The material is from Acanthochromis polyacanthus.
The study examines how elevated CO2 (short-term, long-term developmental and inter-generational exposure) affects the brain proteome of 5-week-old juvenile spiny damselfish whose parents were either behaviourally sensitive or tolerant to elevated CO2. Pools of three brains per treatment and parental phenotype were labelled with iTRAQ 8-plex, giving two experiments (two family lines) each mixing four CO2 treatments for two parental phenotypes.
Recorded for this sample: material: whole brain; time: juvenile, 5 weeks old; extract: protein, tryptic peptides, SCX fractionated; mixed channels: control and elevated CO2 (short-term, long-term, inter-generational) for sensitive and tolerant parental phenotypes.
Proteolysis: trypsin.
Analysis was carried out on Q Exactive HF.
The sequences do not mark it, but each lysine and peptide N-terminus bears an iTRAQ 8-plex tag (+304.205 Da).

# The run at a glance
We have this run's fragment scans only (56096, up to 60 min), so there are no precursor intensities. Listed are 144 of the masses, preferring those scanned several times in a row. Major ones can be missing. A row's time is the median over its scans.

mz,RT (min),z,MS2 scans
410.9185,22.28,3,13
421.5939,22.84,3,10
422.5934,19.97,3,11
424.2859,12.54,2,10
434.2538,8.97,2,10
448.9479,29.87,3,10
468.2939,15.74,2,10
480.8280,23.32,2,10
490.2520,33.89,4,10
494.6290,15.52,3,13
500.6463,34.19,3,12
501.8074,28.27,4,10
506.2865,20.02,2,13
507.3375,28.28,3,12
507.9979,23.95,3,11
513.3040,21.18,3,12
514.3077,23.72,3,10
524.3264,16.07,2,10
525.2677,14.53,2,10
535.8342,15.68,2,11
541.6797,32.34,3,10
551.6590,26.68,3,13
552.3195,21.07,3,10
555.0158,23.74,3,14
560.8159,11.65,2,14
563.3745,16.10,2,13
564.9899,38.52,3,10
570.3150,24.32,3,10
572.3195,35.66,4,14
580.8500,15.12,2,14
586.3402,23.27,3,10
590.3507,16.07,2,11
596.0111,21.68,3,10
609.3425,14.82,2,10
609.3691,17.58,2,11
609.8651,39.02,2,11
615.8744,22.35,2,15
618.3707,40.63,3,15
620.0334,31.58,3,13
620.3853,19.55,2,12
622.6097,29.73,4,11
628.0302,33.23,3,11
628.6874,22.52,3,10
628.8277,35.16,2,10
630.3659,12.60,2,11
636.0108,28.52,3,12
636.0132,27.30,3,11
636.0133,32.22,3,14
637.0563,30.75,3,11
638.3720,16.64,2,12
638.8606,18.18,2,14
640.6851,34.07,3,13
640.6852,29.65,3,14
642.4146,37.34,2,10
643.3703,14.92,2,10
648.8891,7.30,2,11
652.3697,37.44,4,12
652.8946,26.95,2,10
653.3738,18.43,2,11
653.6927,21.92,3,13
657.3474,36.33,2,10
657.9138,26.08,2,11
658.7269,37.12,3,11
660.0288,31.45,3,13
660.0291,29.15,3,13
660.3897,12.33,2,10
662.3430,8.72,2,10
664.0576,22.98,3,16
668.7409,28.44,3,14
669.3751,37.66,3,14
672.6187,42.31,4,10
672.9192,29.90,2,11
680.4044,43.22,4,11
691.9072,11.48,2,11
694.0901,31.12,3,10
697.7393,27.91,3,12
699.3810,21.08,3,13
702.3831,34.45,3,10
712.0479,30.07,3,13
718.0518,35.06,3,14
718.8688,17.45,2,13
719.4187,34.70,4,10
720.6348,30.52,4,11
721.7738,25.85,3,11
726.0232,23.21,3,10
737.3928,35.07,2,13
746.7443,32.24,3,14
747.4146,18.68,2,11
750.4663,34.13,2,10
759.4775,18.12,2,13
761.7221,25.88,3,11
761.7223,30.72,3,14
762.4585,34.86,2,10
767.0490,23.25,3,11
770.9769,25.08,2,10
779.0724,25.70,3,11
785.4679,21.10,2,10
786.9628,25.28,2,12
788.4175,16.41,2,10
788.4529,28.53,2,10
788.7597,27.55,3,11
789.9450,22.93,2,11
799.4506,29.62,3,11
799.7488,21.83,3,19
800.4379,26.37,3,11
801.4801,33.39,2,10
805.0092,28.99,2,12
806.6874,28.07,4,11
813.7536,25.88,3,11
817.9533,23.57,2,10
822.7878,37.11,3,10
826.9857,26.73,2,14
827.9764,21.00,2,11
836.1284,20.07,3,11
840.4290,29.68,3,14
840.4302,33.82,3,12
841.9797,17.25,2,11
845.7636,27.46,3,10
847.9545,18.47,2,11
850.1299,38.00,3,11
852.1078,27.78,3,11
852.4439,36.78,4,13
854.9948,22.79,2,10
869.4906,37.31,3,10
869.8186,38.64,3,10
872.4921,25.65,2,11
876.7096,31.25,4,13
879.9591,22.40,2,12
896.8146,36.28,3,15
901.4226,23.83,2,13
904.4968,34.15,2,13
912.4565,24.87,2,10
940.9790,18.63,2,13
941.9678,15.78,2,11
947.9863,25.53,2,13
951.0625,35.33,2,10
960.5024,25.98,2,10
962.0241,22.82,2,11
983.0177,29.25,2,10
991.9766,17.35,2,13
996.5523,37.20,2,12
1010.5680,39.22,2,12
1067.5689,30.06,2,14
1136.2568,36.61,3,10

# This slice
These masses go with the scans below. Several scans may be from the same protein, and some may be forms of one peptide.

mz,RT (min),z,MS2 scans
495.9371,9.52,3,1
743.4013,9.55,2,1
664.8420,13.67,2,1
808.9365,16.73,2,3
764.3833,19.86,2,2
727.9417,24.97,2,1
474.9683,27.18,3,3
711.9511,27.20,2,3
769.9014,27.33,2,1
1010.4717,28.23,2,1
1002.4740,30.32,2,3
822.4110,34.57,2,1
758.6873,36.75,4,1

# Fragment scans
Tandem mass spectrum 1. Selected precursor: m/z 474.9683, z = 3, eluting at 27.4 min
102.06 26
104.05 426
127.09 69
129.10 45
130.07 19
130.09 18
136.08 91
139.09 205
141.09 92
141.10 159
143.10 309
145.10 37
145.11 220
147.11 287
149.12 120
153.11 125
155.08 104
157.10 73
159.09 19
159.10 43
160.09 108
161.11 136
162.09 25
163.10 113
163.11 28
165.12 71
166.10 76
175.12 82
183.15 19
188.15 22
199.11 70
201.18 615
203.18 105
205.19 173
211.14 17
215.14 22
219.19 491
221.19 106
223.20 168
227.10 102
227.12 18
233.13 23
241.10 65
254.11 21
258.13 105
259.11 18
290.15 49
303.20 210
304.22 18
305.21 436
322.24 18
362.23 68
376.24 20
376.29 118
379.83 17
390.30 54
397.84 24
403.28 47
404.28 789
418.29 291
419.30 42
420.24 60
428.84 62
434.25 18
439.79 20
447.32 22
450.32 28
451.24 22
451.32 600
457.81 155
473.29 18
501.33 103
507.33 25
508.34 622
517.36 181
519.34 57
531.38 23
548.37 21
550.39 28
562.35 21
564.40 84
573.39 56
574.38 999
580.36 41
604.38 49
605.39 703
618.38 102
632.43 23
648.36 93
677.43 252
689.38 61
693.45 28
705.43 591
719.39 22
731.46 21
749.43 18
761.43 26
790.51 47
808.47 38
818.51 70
Possible peptides:
1. VIGMLPGK [0.99]
Fragment assignments:
mz,ion
104.05,imm. M
127.09,int. PG-CO
155.08,int. PG
183.15,int. LP-CO
211.14,int. LP
303.20,y3++
305.21,whole tag
404.28,b1
451.32,y1
508.34,y2
517.36,b2
574.38,b3
605.39,y3
677.43,a4
705.43,b4
818.51,b5

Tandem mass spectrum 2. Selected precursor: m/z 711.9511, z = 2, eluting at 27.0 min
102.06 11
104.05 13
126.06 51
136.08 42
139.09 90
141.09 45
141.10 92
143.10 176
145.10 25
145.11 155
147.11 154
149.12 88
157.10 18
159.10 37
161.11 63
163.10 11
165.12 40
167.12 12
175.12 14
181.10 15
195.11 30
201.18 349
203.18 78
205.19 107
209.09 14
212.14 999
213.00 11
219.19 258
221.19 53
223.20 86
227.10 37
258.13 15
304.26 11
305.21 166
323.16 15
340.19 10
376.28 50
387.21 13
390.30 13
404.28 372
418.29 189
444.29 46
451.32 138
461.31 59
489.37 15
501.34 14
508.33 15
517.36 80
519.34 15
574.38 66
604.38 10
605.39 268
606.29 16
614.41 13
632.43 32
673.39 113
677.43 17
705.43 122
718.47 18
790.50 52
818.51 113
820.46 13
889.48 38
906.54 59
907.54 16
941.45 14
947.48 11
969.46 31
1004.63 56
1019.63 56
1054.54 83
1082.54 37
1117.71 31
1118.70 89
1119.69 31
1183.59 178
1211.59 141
Same neutral mass as scan 1, at another charge and at about the same time. Recurring here: scan 1's b1, b2, b3, b4, b5, y1, y2 and y3.
Possible peptides:
1. VIGMLPGK [0.99]
Fragment assignments:
mz,ion
104.05,imm. M
305.21,whole tag
376.28,a1
404.28,b1
451.32,y1
489.37,a2
508.33,y2
517.36,b2
574.38,b3
605.39,y3
677.43,a4
705.43,b4
718.47,y4
818.51,b5
906.54,y6
1019.63,y7

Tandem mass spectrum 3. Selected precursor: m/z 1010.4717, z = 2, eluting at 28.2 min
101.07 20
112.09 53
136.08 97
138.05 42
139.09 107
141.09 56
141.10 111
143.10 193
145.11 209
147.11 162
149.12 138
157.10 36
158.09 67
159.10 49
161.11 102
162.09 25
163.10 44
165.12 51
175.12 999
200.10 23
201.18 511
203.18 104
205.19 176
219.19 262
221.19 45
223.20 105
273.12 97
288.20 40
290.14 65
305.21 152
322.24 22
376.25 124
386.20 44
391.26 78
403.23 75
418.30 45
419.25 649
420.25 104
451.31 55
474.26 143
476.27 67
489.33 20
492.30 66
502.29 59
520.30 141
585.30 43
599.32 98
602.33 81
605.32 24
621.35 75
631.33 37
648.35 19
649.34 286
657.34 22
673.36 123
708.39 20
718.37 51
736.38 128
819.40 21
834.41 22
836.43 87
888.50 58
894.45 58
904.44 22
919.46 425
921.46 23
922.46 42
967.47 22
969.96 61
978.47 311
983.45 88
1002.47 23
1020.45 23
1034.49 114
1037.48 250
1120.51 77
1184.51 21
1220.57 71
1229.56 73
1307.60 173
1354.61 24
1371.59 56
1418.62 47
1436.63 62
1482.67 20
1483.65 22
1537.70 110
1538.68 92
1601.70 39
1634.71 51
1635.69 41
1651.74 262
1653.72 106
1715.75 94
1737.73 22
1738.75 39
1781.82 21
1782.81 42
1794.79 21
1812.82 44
Possible peptides:
1. NTESWDM[Oxidation]YAQALDR [0.99]
Fragment assignments:
mz,ion
101.07,imm. Q
112.09,imm. R-NH3
136.08,imm. Y
158.09,y1-NH3
175.12,y1
200.10,int. AQ
273.12,y2-NH3
290.14,y2
305.21,whole tag
386.20,y3-NH3
391.26,a1
403.23,y3
419.25,b1
474.26,y4
492.30,a2
502.29,b2-H2O
520.30,b2
585.30,y5-NH3
602.33,y5
621.35,a3
631.33,b3-H2O
649.34,b3
673.36,y6
718.37,b4-H2O
736.38,b4
819.40,y7-NH3
836.43,y7
904.44,b5-H2O
919.46,y8-CH4SO
922.46,b5
978.47,prec-CH4SO++
983.45,y8
1020.45,b6-NH3
1034.49,y9-CH4SO
1037.48,b6
1120.51,b7-CH4SO
1184.51,b7
1220.57,y10-CH4SO
1307.60,y11-CH4SO
1354.61,b9-CH4SO
1371.59,y11
1418.62,b9
1436.63,y12-CH4SO
1482.67,b10-CH4SO
1601.70,y13
1781.82,b13-CH4SO
1782.81,b13-CH4SO M+1

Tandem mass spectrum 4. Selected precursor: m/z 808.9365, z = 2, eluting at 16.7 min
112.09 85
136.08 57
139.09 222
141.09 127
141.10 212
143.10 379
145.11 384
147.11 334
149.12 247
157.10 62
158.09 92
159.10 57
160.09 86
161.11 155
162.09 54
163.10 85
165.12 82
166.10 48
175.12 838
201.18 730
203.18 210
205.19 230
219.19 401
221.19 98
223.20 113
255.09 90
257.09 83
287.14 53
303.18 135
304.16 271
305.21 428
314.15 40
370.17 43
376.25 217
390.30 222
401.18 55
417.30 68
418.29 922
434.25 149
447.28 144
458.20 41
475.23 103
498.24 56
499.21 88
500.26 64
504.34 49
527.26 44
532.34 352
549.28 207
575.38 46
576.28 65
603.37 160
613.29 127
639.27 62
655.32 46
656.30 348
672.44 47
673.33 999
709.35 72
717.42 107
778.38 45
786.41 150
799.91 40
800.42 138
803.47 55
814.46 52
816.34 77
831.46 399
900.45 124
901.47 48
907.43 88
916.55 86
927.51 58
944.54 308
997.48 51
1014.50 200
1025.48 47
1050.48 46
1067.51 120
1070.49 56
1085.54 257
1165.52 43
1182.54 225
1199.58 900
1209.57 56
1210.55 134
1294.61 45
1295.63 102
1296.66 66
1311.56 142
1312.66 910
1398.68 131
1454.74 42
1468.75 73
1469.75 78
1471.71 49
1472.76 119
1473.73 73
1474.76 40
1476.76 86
Possible peptides:
1. INANNIPTGNER [0.99]
Fragment assignments:
mz,ion
112.09,imm. R-NH3
158.09,y1-NH3
175.12,y1
287.14,y2-NH3
304.16,y2
305.21,whole tag
370.17,int. PTGN
390.30,a1
401.18,y3-NH3
418.29,b1
458.20,y4-NH3
475.23,y4
499.21,int. PTGNE
504.34,a2
532.34,b2
575.38,a3
576.28,y5
603.37,b3
655.32,y6-H2O
656.30,y6-NH3
673.33,y6
717.42,b4
786.41,y7
800.42,prec-NH3++
803.47,a5
831.46,b5
900.45,y8
916.55,a6
927.51,b6-NH3
944.54,b6
997.48,y9-NH3
1014.50,y9
1067.51,y10-H2O
1085.54,y10
1182.54,y11-NH3
1199.58,y11

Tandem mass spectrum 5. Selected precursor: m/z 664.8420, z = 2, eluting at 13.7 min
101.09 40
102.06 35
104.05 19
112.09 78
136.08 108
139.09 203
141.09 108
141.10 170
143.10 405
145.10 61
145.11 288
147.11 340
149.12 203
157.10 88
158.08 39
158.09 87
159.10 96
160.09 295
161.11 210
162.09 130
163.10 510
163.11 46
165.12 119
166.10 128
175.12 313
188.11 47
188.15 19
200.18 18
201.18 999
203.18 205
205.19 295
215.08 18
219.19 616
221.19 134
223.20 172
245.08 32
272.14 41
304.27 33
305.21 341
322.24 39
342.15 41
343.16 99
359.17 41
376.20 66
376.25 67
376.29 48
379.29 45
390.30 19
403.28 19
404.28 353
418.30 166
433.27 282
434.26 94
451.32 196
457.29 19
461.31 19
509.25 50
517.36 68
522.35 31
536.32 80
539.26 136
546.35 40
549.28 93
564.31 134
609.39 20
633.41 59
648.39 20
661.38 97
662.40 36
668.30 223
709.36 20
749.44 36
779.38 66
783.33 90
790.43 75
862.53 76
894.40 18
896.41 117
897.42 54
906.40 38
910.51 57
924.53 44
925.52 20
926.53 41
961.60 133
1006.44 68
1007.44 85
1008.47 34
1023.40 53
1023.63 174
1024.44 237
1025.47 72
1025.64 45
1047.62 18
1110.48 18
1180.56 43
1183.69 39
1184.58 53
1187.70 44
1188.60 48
Possible peptides:
1. QLDEYSNR [0.90]
Fragment assignments:
mz,ion
102.06,imm. E
112.09,imm. R-NH3
136.08,imm. Y
158.09,y1-NH3
175.12,y1
272.14,y2-NH3
305.21,whole tag
359.17,y3-NH3
376.20,y3
433.27,b1
539.26,y4
546.35,b2
661.38,b3
668.30,y5
783.33,y6
790.43,b4
896.41,y7

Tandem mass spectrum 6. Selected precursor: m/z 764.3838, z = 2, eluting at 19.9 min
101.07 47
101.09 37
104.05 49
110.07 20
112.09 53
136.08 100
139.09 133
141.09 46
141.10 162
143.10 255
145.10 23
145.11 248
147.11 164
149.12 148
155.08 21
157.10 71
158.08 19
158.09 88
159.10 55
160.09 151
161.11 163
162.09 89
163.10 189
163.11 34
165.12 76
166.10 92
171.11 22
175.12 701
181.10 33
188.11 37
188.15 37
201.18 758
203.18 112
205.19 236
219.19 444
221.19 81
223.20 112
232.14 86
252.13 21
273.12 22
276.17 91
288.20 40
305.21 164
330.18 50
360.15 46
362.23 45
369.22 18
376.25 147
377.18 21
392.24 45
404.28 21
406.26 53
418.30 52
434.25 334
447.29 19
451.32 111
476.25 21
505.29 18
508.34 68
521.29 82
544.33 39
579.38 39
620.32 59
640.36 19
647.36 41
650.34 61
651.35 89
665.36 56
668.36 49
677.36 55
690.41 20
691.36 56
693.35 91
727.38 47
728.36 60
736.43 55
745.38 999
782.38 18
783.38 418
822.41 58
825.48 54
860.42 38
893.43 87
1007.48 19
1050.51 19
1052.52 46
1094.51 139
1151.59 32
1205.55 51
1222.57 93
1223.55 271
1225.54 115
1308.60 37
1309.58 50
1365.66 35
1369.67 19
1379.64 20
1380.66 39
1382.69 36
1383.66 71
Possible peptides:
1. ESFDPTAVSDR [0.99]
Fragment assignments:
mz,ion
112.09,imm. R-NH3
158.09,y1-NH3
175.12,y1
273.12,y2-NH3
305.21,whole tag
360.15,y3-NH3
369.22,int. PTAV
377.18,y3
406.26,a1
434.25,b1
476.25,y4
521.29,b2
640.36,a3
650.34,b3-H2O
668.36,b3
727.38,y7-H2O
728.36,y7-NH3
745.38,y7
783.38,b4
860.42,y8
1007.48,y9
1052.52,b7
1094.51,y10
1151.59,b8

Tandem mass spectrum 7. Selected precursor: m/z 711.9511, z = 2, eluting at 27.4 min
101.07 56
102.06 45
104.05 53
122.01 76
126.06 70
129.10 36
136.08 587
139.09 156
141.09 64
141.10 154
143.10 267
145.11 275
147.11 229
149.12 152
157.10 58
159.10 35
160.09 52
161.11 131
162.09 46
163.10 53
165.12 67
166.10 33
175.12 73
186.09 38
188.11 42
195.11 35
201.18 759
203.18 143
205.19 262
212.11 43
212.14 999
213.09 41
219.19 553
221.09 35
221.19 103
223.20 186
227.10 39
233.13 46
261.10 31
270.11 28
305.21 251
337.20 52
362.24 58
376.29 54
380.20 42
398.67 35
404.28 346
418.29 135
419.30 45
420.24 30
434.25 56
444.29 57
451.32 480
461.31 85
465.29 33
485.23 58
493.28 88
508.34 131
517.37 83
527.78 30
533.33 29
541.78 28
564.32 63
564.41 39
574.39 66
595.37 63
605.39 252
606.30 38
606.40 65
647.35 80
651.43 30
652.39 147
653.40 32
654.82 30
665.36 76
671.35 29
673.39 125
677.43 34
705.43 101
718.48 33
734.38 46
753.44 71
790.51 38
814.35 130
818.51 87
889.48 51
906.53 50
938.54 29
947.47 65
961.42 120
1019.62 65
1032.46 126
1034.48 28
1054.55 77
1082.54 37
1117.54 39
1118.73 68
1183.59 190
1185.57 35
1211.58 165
The same precursor as scan 2 and at about the same time. Shared peaks include that scan's b4, b5, y1, y2, y3, y4, y6 and y7.
Possible peptides:
1. VIGMLPGK [0.99]
Fragment assignments:
mz,ion
104.05,imm. M
305.21,whole tag
376.29,a1
404.28,b1
451.32,y1
508.34,y2
517.37,b2
574.39,b3
605.39,y3
677.43,a4
705.43,b4
718.48,y4
818.51,b5
906.53,y6
1019.62,y7

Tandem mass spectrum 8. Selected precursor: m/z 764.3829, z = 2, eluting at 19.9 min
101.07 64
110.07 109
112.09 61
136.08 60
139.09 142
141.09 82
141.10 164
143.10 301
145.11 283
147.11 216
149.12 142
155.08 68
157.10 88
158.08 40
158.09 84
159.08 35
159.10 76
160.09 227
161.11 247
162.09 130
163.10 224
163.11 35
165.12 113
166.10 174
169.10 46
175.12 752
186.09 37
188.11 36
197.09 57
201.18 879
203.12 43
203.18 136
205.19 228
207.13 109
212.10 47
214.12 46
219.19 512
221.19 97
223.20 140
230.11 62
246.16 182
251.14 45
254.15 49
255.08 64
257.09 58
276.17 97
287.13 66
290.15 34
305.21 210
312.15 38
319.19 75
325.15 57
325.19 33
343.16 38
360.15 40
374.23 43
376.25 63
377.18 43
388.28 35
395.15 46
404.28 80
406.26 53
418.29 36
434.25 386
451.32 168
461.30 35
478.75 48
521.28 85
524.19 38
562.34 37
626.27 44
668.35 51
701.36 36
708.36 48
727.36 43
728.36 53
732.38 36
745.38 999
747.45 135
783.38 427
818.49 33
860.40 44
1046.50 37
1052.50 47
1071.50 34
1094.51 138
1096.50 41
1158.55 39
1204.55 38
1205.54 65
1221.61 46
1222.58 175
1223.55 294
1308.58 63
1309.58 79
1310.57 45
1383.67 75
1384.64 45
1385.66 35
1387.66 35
The same precursor as scan 6 and at about the same time. Recurring here: that scan's b3, b4, b7, y1, y3, y7, y8 and y10.
Possible peptides:
1. ESFDPTAVSDR [0.99]
Fragment assignments:
mz,ion
112.09,imm. R-NH3
158.09,y1-NH3
175.12,y1
290.15,y2
305.21,whole tag
360.15,y3-NH3
377.18,y3
406.26,a1
434.25,b1
521.28,b2
668.35,b3
727.36,y7-H2O
728.36,y7-NH3
745.38,y7
783.38,b4
860.40,y8
1052.50,b7
1094.51,y10

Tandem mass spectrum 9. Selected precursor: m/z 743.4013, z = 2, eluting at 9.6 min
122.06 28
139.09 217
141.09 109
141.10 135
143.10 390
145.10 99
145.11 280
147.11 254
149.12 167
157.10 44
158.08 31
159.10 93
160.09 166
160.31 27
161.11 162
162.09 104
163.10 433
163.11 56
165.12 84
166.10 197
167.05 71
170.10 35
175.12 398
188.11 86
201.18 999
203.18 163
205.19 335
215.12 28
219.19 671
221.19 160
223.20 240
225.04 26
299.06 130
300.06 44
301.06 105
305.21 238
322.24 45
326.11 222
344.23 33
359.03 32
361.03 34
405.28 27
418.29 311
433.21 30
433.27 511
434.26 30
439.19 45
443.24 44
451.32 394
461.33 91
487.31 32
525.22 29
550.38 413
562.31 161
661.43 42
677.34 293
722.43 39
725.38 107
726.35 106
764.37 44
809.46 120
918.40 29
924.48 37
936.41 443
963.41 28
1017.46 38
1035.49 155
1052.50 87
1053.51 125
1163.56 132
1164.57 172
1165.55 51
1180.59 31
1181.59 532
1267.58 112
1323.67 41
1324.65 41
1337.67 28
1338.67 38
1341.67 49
Possible peptides:
1. QEDSGDVK [0.99]
Fragment assignments:
mz,ion
305.21,whole tag
405.28,a1
433.27,b1
451.32,y1
550.38,y2
562.31,b2
677.34,b3
722.43,y4
764.37,b4
809.46,y5
918.40,b6-H2O
924.48,y6
936.41,b6
1017.46,b7-H2O
1035.49,b7
1053.51,y7

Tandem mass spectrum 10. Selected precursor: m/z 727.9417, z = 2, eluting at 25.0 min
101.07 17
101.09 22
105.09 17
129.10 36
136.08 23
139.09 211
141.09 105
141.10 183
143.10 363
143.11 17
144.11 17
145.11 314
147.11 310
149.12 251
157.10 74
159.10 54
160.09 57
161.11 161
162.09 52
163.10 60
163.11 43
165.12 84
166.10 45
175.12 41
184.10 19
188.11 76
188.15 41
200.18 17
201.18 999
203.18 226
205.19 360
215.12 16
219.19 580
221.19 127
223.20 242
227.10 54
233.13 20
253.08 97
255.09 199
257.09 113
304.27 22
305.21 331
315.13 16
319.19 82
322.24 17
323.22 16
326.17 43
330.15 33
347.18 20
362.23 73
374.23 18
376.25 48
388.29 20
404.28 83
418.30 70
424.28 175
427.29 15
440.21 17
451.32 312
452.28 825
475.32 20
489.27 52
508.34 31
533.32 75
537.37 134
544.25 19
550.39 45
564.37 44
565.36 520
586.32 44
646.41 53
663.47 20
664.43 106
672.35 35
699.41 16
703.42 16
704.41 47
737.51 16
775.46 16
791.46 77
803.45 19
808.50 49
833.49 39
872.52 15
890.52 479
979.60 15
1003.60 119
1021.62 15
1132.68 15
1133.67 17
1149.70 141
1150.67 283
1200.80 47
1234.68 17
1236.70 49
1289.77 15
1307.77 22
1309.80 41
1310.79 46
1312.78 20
Possible peptides:
1. FLPEVNK [0.95]
Fragment assignments:
mz,ion
305.21,whole tag
424.28,a1
440.21,int. PEVN
451.32,y1
452.28,b1
537.37,a2
565.36,b2
664.43,y3
775.46,y4-H2O
791.46,b4
872.52,b5-H2O
890.52,b5
1003.60,y6

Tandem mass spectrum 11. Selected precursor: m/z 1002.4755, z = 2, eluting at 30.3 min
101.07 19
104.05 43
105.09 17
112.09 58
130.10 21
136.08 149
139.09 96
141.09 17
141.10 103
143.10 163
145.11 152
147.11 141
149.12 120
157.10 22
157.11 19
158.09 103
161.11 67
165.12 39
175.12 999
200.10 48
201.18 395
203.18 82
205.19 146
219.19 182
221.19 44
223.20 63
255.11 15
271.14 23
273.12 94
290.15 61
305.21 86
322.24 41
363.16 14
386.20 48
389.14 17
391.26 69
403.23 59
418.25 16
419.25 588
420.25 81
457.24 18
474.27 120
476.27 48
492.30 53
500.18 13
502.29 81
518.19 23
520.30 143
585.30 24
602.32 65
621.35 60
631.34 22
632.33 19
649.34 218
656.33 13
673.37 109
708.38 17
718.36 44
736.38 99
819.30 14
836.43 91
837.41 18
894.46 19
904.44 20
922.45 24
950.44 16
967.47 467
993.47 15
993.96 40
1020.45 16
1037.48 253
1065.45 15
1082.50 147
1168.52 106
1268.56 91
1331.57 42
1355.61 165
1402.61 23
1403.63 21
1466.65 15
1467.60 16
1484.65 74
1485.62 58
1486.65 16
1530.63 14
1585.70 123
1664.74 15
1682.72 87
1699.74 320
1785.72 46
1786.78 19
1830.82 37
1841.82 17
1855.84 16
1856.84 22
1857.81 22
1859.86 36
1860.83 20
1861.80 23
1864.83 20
Against scan 3, the neutral mass is about 15.99 Da lighter. Shared peaks include scan 3's b6, y1, y2, y3, y4, y5, y6 and y7. Shifted by that mass: that scan's b7 to 1168.52, b9 to 1402.61, y8 to 967.47, y11 to 1355.61, y13 to 1585.70.
Possible peptides:
1. NTESWDMYAQALDR [0.99]
Fragment assignments:
mz,ion
101.07,imm. Q
104.05,imm. M
112.09,imm. R-NH3
136.08,imm. Y
157.11,y1-H2O
158.09,y1-NH3
175.12,y1
200.10,int. AQ
271.14,int. AQA
273.12,y2-NH3
290.15,y2
305.21,whole tag
363.16,int. YAQ
386.20,y3-NH3
389.14,int. SWD
391.26,a1
403.23,y3
419.25,b1
457.24,y4-NH3
474.27,y4
492.30,a2
502.29,b2-H2O
520.30,b2
585.30,y5-NH3
602.32,y5
621.35,a3
631.34,b3-H2O
632.33,b3-NH3
649.34,b3
656.33,y6-NH3
673.37,y6
708.38,a4
718.36,b4-H2O
736.38,b4
836.43,y7
894.46,a5
904.44,b5-H2O
922.45,b5
950.44,y8-NH3
967.47,y8
993.47,prec-H2O++
993.96,prec-NH3++
1020.45,b6-NH3
1037.48,b6
1065.45,y9-NH3
1082.50,y9
1168.52,b7
1268.56,y10
1331.57,b8
1355.61,y11
1402.61,b9
1466.65,y12-H2O
1467.60,y12-NH3
1484.65,y12
1585.70,y13

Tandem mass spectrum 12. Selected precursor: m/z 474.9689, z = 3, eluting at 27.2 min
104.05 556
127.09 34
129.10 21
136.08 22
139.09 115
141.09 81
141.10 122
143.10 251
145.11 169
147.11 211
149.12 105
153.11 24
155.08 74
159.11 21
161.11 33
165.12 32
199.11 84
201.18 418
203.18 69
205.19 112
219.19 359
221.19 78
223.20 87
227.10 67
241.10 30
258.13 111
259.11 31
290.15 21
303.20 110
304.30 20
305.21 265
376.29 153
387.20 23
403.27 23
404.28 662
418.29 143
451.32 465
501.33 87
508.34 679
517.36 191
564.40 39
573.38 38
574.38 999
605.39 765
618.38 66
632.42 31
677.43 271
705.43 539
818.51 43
Same precursor as scan 1 and at about the same time. Shared peaks include scan 1's b2, b3, b4, b5, y1, y2, y3 and y3++.
Possible peptides:
1. VIGMLPGK [0.99]
Fragment assignments:
mz,ion
104.05,imm. M
127.09,int. PG-CO
155.08,int. PG
303.20,y3++
305.21,whole tag
376.29,a1
404.28,b1
451.32,y1
508.34,y2
517.36,b2
574.38,b3
605.39,y3
677.43,a4
705.43,b4
818.51,b5

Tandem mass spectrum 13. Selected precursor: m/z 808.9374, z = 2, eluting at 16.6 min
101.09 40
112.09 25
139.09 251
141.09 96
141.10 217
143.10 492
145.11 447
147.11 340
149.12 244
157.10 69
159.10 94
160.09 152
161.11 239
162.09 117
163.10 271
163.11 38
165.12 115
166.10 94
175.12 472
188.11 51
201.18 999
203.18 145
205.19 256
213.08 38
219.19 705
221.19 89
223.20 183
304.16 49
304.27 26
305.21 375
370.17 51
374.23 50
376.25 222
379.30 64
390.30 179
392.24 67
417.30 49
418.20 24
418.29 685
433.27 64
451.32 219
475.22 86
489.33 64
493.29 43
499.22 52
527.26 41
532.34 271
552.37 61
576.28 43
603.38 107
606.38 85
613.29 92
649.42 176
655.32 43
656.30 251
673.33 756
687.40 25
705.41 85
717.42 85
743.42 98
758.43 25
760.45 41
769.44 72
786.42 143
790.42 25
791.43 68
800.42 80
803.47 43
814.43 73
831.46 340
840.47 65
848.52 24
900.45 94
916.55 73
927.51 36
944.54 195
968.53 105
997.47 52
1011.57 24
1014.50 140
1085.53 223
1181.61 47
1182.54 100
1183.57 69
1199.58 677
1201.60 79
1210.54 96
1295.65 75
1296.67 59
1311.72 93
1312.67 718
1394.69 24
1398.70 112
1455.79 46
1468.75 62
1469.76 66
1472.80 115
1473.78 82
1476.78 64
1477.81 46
The same precursor as scan 4 and at about the same time. Recurring here: scan 4's y4, y5, y6, y7, y8, y9, y10 and y11.
Possible peptides:
1. INANNIPTGNER [0.99]
Fragment assignments:
mz,ion
112.09,imm. R-NH3
175.12,y1
304.16,y2
305.21,whole tag
370.17,int. PTGN
390.30,a1
418.20,y3
418.29,b1
475.22,y4
532.34,b2
576.28,y5
603.38,b3
655.32,y6-H2O
656.30,y6-NH3
673.33,y6
717.42,b4
786.42,y7
800.42,prec-NH3++
803.47,a5
814.43,b5-NH3
831.46,b5
900.45,y8
916.55,a6
927.51,b6-NH3
944.54,b6
997.47,y9-NH3
1014.50,y9
1085.53,y10
1182.54,y11-NH3
1199.58,y11
1296.67,b10-NH3
Further peaks fit a co-eluting peptide: STLYAQPTK (2+), giving y1 451.32, b2 493.29, y2 552.37, b3 606.38, y3 649.42, b4 769.44, b5 840.47, y5 848.52, b6 968.53

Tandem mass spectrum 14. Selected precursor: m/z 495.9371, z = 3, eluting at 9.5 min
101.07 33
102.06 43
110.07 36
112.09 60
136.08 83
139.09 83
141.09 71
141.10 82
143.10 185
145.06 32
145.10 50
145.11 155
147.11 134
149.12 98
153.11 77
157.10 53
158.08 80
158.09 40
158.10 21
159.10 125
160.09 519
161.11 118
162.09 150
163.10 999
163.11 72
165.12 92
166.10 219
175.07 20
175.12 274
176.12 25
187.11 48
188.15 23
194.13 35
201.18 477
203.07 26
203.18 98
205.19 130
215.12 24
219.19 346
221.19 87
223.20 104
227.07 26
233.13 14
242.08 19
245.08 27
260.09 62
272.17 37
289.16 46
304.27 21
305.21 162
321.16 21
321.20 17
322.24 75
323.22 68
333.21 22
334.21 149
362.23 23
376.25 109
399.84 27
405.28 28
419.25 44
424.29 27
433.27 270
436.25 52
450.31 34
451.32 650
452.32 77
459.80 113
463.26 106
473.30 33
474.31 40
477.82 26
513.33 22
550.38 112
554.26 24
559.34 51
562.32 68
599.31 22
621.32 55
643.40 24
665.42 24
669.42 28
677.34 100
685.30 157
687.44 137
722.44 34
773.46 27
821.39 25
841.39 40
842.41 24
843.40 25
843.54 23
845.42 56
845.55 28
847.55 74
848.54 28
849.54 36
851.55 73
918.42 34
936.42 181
The same neutral mass as scan 9, at another charge and at about the same time. The peaks in common include scan 9's b1, b2, b3, b6, y1, y2 and y4.
Possible peptides:
1. QEDSGDVK [0.99]
Fragment assignments:
mz,ion
101.07,imm. Q
102.06,imm. E
305.21,whole tag
333.21,y3++
405.28,a1
433.27,b1
451.32,y1
550.38,y2
562.32,b2
665.42,y3
677.34,b3
722.44,y4
821.39,b5
918.42,b6-H2O
936.42,b6

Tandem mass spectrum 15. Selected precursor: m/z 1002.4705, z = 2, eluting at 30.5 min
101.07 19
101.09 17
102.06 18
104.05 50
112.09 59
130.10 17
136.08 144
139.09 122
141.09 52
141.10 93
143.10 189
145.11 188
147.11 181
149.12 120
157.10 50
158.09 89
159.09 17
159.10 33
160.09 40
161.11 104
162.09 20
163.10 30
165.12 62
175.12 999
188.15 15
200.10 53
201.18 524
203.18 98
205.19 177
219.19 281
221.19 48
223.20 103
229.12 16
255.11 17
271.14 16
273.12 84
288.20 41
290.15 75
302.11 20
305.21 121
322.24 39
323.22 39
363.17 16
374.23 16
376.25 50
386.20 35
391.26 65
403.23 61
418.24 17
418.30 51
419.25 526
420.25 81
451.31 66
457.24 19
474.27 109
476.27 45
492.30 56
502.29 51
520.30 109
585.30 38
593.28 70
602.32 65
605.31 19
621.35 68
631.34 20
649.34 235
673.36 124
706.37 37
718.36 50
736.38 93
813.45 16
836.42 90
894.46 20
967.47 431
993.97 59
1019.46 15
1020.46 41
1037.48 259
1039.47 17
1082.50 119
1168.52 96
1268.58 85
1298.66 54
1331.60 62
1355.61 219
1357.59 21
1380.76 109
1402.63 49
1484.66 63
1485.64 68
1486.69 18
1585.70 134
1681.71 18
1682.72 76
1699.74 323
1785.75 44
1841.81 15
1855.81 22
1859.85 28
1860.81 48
Same precursor as scan 11 and at about the same time. Shared peaks include that scan's y6, y7, y8, y9, y10, y11, y12 and y13.
Possible peptides:
1. NTESWDMYAQALDR [0.99]
Fragment assignments:
mz,ion
101.07,imm. Q
102.06,imm. E
104.05,imm. M
112.09,imm. R-NH3
136.08,imm. Y
158.09,y1-NH3
159.09,imm. W
175.12,y1
200.10,int. AQ
229.12,int. LD
271.14,int. AQA
273.12,y2-NH3
290.15,y2
302.11,int. WD
305.21,whole tag
363.17,int. YAQ
386.20,y3-NH3
391.26,a1
403.23,y3
419.25,b1
457.24,y4-NH3
474.27,y4
492.30,a2
502.29,b2-H2O
520.30,b2
585.30,y5-NH3
602.32,y5
621.35,a3
631.34,b3-H2O
649.34,b3
673.36,y6
718.36,b4-H2O
736.38,b4
836.42,y7
967.47,y8
993.97,prec-NH3++
1019.46,b6-H2O
1020.46,b6-NH3
1037.48,b6
1082.50,y9
1168.52,b7
1268.58,y10
1331.60,b8
1355.61,y11
1402.63,b9
1484.66,y12
1585.70,y13

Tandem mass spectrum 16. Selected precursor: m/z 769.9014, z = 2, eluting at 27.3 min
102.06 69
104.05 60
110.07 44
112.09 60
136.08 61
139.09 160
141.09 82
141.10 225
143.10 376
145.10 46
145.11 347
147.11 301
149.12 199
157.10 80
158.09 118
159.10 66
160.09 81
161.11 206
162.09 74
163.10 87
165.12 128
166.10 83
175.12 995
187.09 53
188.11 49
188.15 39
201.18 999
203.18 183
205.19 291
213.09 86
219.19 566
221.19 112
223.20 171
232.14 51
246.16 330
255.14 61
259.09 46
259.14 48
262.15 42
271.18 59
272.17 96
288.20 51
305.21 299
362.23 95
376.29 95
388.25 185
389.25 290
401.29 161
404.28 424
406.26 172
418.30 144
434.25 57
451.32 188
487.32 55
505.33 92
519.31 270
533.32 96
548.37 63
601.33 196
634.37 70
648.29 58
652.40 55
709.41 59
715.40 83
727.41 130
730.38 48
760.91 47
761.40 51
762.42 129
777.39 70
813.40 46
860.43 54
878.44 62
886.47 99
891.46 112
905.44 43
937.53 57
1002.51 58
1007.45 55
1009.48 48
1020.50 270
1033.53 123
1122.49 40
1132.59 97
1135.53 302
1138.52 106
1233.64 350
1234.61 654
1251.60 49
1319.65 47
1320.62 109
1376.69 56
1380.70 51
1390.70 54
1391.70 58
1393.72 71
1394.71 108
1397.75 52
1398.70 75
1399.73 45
Possible peptides:
1. VDEETMELIR [0.99]
Fragment assignments:
mz,ion
102.06,imm. E
104.05,imm. M
112.09,imm. R-NH3
158.09,y1-NH3
175.12,y1
271.18,y2-NH3
288.20,y2
305.21,whole tag
376.29,a1
401.29,y3
404.28,b1
519.31,b2
762.42,y6
777.39,b4
860.43,b5-H2O
878.44,b5
891.46,y7
1009.48,b6
1020.50,y8
1135.53,y9
1138.52,b7
1251.60,b8
Further peaks fit a co-eluting peptide: TVFGVEPDLTR (2+), giving y3 389.25, b2 505.33, y5 601.33, b3 652.40, b4 709.41, y6 730.38, y8 886.47, b6 937.53, y9 1033.53, y10 1132.59

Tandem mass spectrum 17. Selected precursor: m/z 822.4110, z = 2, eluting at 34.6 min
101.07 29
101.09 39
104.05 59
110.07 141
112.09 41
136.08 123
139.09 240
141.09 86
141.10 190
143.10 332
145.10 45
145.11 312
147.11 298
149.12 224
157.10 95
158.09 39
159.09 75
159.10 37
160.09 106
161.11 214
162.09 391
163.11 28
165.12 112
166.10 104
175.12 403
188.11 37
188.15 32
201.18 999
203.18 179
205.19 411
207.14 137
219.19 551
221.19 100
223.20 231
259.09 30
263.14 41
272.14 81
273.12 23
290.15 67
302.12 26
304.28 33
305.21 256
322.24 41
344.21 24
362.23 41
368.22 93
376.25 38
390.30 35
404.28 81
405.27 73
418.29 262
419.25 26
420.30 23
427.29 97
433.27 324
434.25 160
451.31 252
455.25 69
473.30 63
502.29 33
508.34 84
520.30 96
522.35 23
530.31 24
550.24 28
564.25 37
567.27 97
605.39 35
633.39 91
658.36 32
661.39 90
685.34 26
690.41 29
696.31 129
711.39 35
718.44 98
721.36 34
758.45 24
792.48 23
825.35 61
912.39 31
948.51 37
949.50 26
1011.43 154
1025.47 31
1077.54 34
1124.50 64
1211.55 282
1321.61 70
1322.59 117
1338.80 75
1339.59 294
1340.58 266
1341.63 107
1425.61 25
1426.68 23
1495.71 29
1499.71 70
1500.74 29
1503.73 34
Possible peptides:
1. QSIWEEFMNR [0.99]
Fragment assignments:
mz,ion
101.07,imm. Q
104.05,imm. M
112.09,imm. R-NH3
158.09,y1-NH3
159.09,imm. W
175.12,y1
272.14,y2-NH3
305.21,whole tag
405.27,a1
433.27,b1
502.29,b2-H2O
520.30,b2
550.24,y4-NH3
567.27,y4
605.39,a3
633.39,b3
696.31,y5
825.35,y6
948.51,b5
1011.43,y7
1077.54,b6
1124.50,y8
1211.55,y9

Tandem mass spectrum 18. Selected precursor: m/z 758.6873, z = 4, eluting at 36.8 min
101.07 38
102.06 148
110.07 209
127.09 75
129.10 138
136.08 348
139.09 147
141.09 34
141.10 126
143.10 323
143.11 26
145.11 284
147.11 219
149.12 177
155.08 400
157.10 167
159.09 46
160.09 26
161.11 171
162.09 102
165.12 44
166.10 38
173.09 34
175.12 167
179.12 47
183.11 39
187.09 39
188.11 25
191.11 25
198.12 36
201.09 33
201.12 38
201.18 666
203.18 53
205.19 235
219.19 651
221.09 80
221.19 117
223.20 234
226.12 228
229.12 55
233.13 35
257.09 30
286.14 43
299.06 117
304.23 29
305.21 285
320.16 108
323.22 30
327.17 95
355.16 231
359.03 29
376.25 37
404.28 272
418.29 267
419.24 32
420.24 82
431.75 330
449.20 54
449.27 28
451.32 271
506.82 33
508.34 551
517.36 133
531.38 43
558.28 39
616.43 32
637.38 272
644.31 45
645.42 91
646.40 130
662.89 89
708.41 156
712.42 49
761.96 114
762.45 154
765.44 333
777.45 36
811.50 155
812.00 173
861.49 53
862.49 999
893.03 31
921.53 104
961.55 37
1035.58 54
Possible peptides:
1. LLDMKDVVVYGVEVPGAEGK at M+1 [0.99]
Fragment assignments:
mz,ion
102.06,imm. E
136.08,imm. Y
226.12,int. PGA
286.14,int. GVE
305.21,whole tag
320.16,int. VYG
355.16,int. PGAE
418.29,b1
431.75,y6++
449.20,int. YGVE
451.32,y1
508.34,y2
531.38,b2
637.38,y3
646.40,b3
662.89,b6++
708.41,y4
712.42,b7++
761.96,b8++
762.45,b8++ M+1
765.44,y5
777.45,b4
811.50,b9++
812.00,b9++ M+1
862.49,y6
893.03,b10++
921.53,b11++
961.55,y7
1035.58,b13++

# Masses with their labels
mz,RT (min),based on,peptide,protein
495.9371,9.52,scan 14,QEDSGDVK,Sodium/potassium-transporting ATPase subunit beta (A0A3Q1G192)
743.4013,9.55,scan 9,QEDSGDVK,Sodium/potassium-transporting ATPase subunit beta (A0A3Q1G192)
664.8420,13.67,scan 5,QLDEYSNR,Arachidonate--CoA ligase (A0A3Q1ERM4)
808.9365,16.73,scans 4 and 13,INANNIPTGNER,Sodium/potassium-transporting ATPase subunit beta (A0A3Q1G192)
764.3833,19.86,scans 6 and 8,ESFDPTAVSDR,Arachidonate--CoA ligase (A0A3Q1ERM4)
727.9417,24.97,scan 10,FLPEVNK,Arachidonate--CoA ligase (A0A3Q1ERM4)
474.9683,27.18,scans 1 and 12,VIGMLPGK,Sodium/potassium-transporting ATPase subunit beta (A0A3Q1G192)
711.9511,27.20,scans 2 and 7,VIGMLPGK,Sodium/potassium-transporting ATPase subunit beta (A0A3Q1G192)
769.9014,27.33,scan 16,VDEETMELIR,Arachidonate--CoA ligase (A0A3Q1ERM4)
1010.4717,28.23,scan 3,NTESWDM[Oxidation]YAQALDR,Sodium/potassium-transporting ATPase subunit beta (A0A3Q1G192)
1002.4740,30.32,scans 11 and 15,NTESWDMYAQALDR,Sodium/potassium-transporting ATPase subunit beta (A0A3Q1G192)
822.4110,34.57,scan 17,QSIWEEFMNR,Arachidonate--CoA ligase (A0A3Q1ERM4)
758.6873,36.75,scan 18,LLDMKDVVVYGVEVPGAEGK at M+1,Arachidonate--CoA ligase (A0A3Q1ERM4)

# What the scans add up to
- Scans 1, 2, 3, 4, 7, 9, 11, 12, 13, 14 and 15: 4 peptides of Sodium/potassium-transporting ATPase subunit beta (A0A3Q1G192). These scans cover residues 93-106, 131-138, 179-186 and 257-268 of its 285 residues.
- Scans 5, 6, 8, 10, 16, 17 and 18: 6 peptides of Arachidonate--CoA ligase (A0A3Q1ERM4). These scans cover residues 106-113, 365-374, 421-430, 528-547, 584-590 and 604-614 of its 643 residues.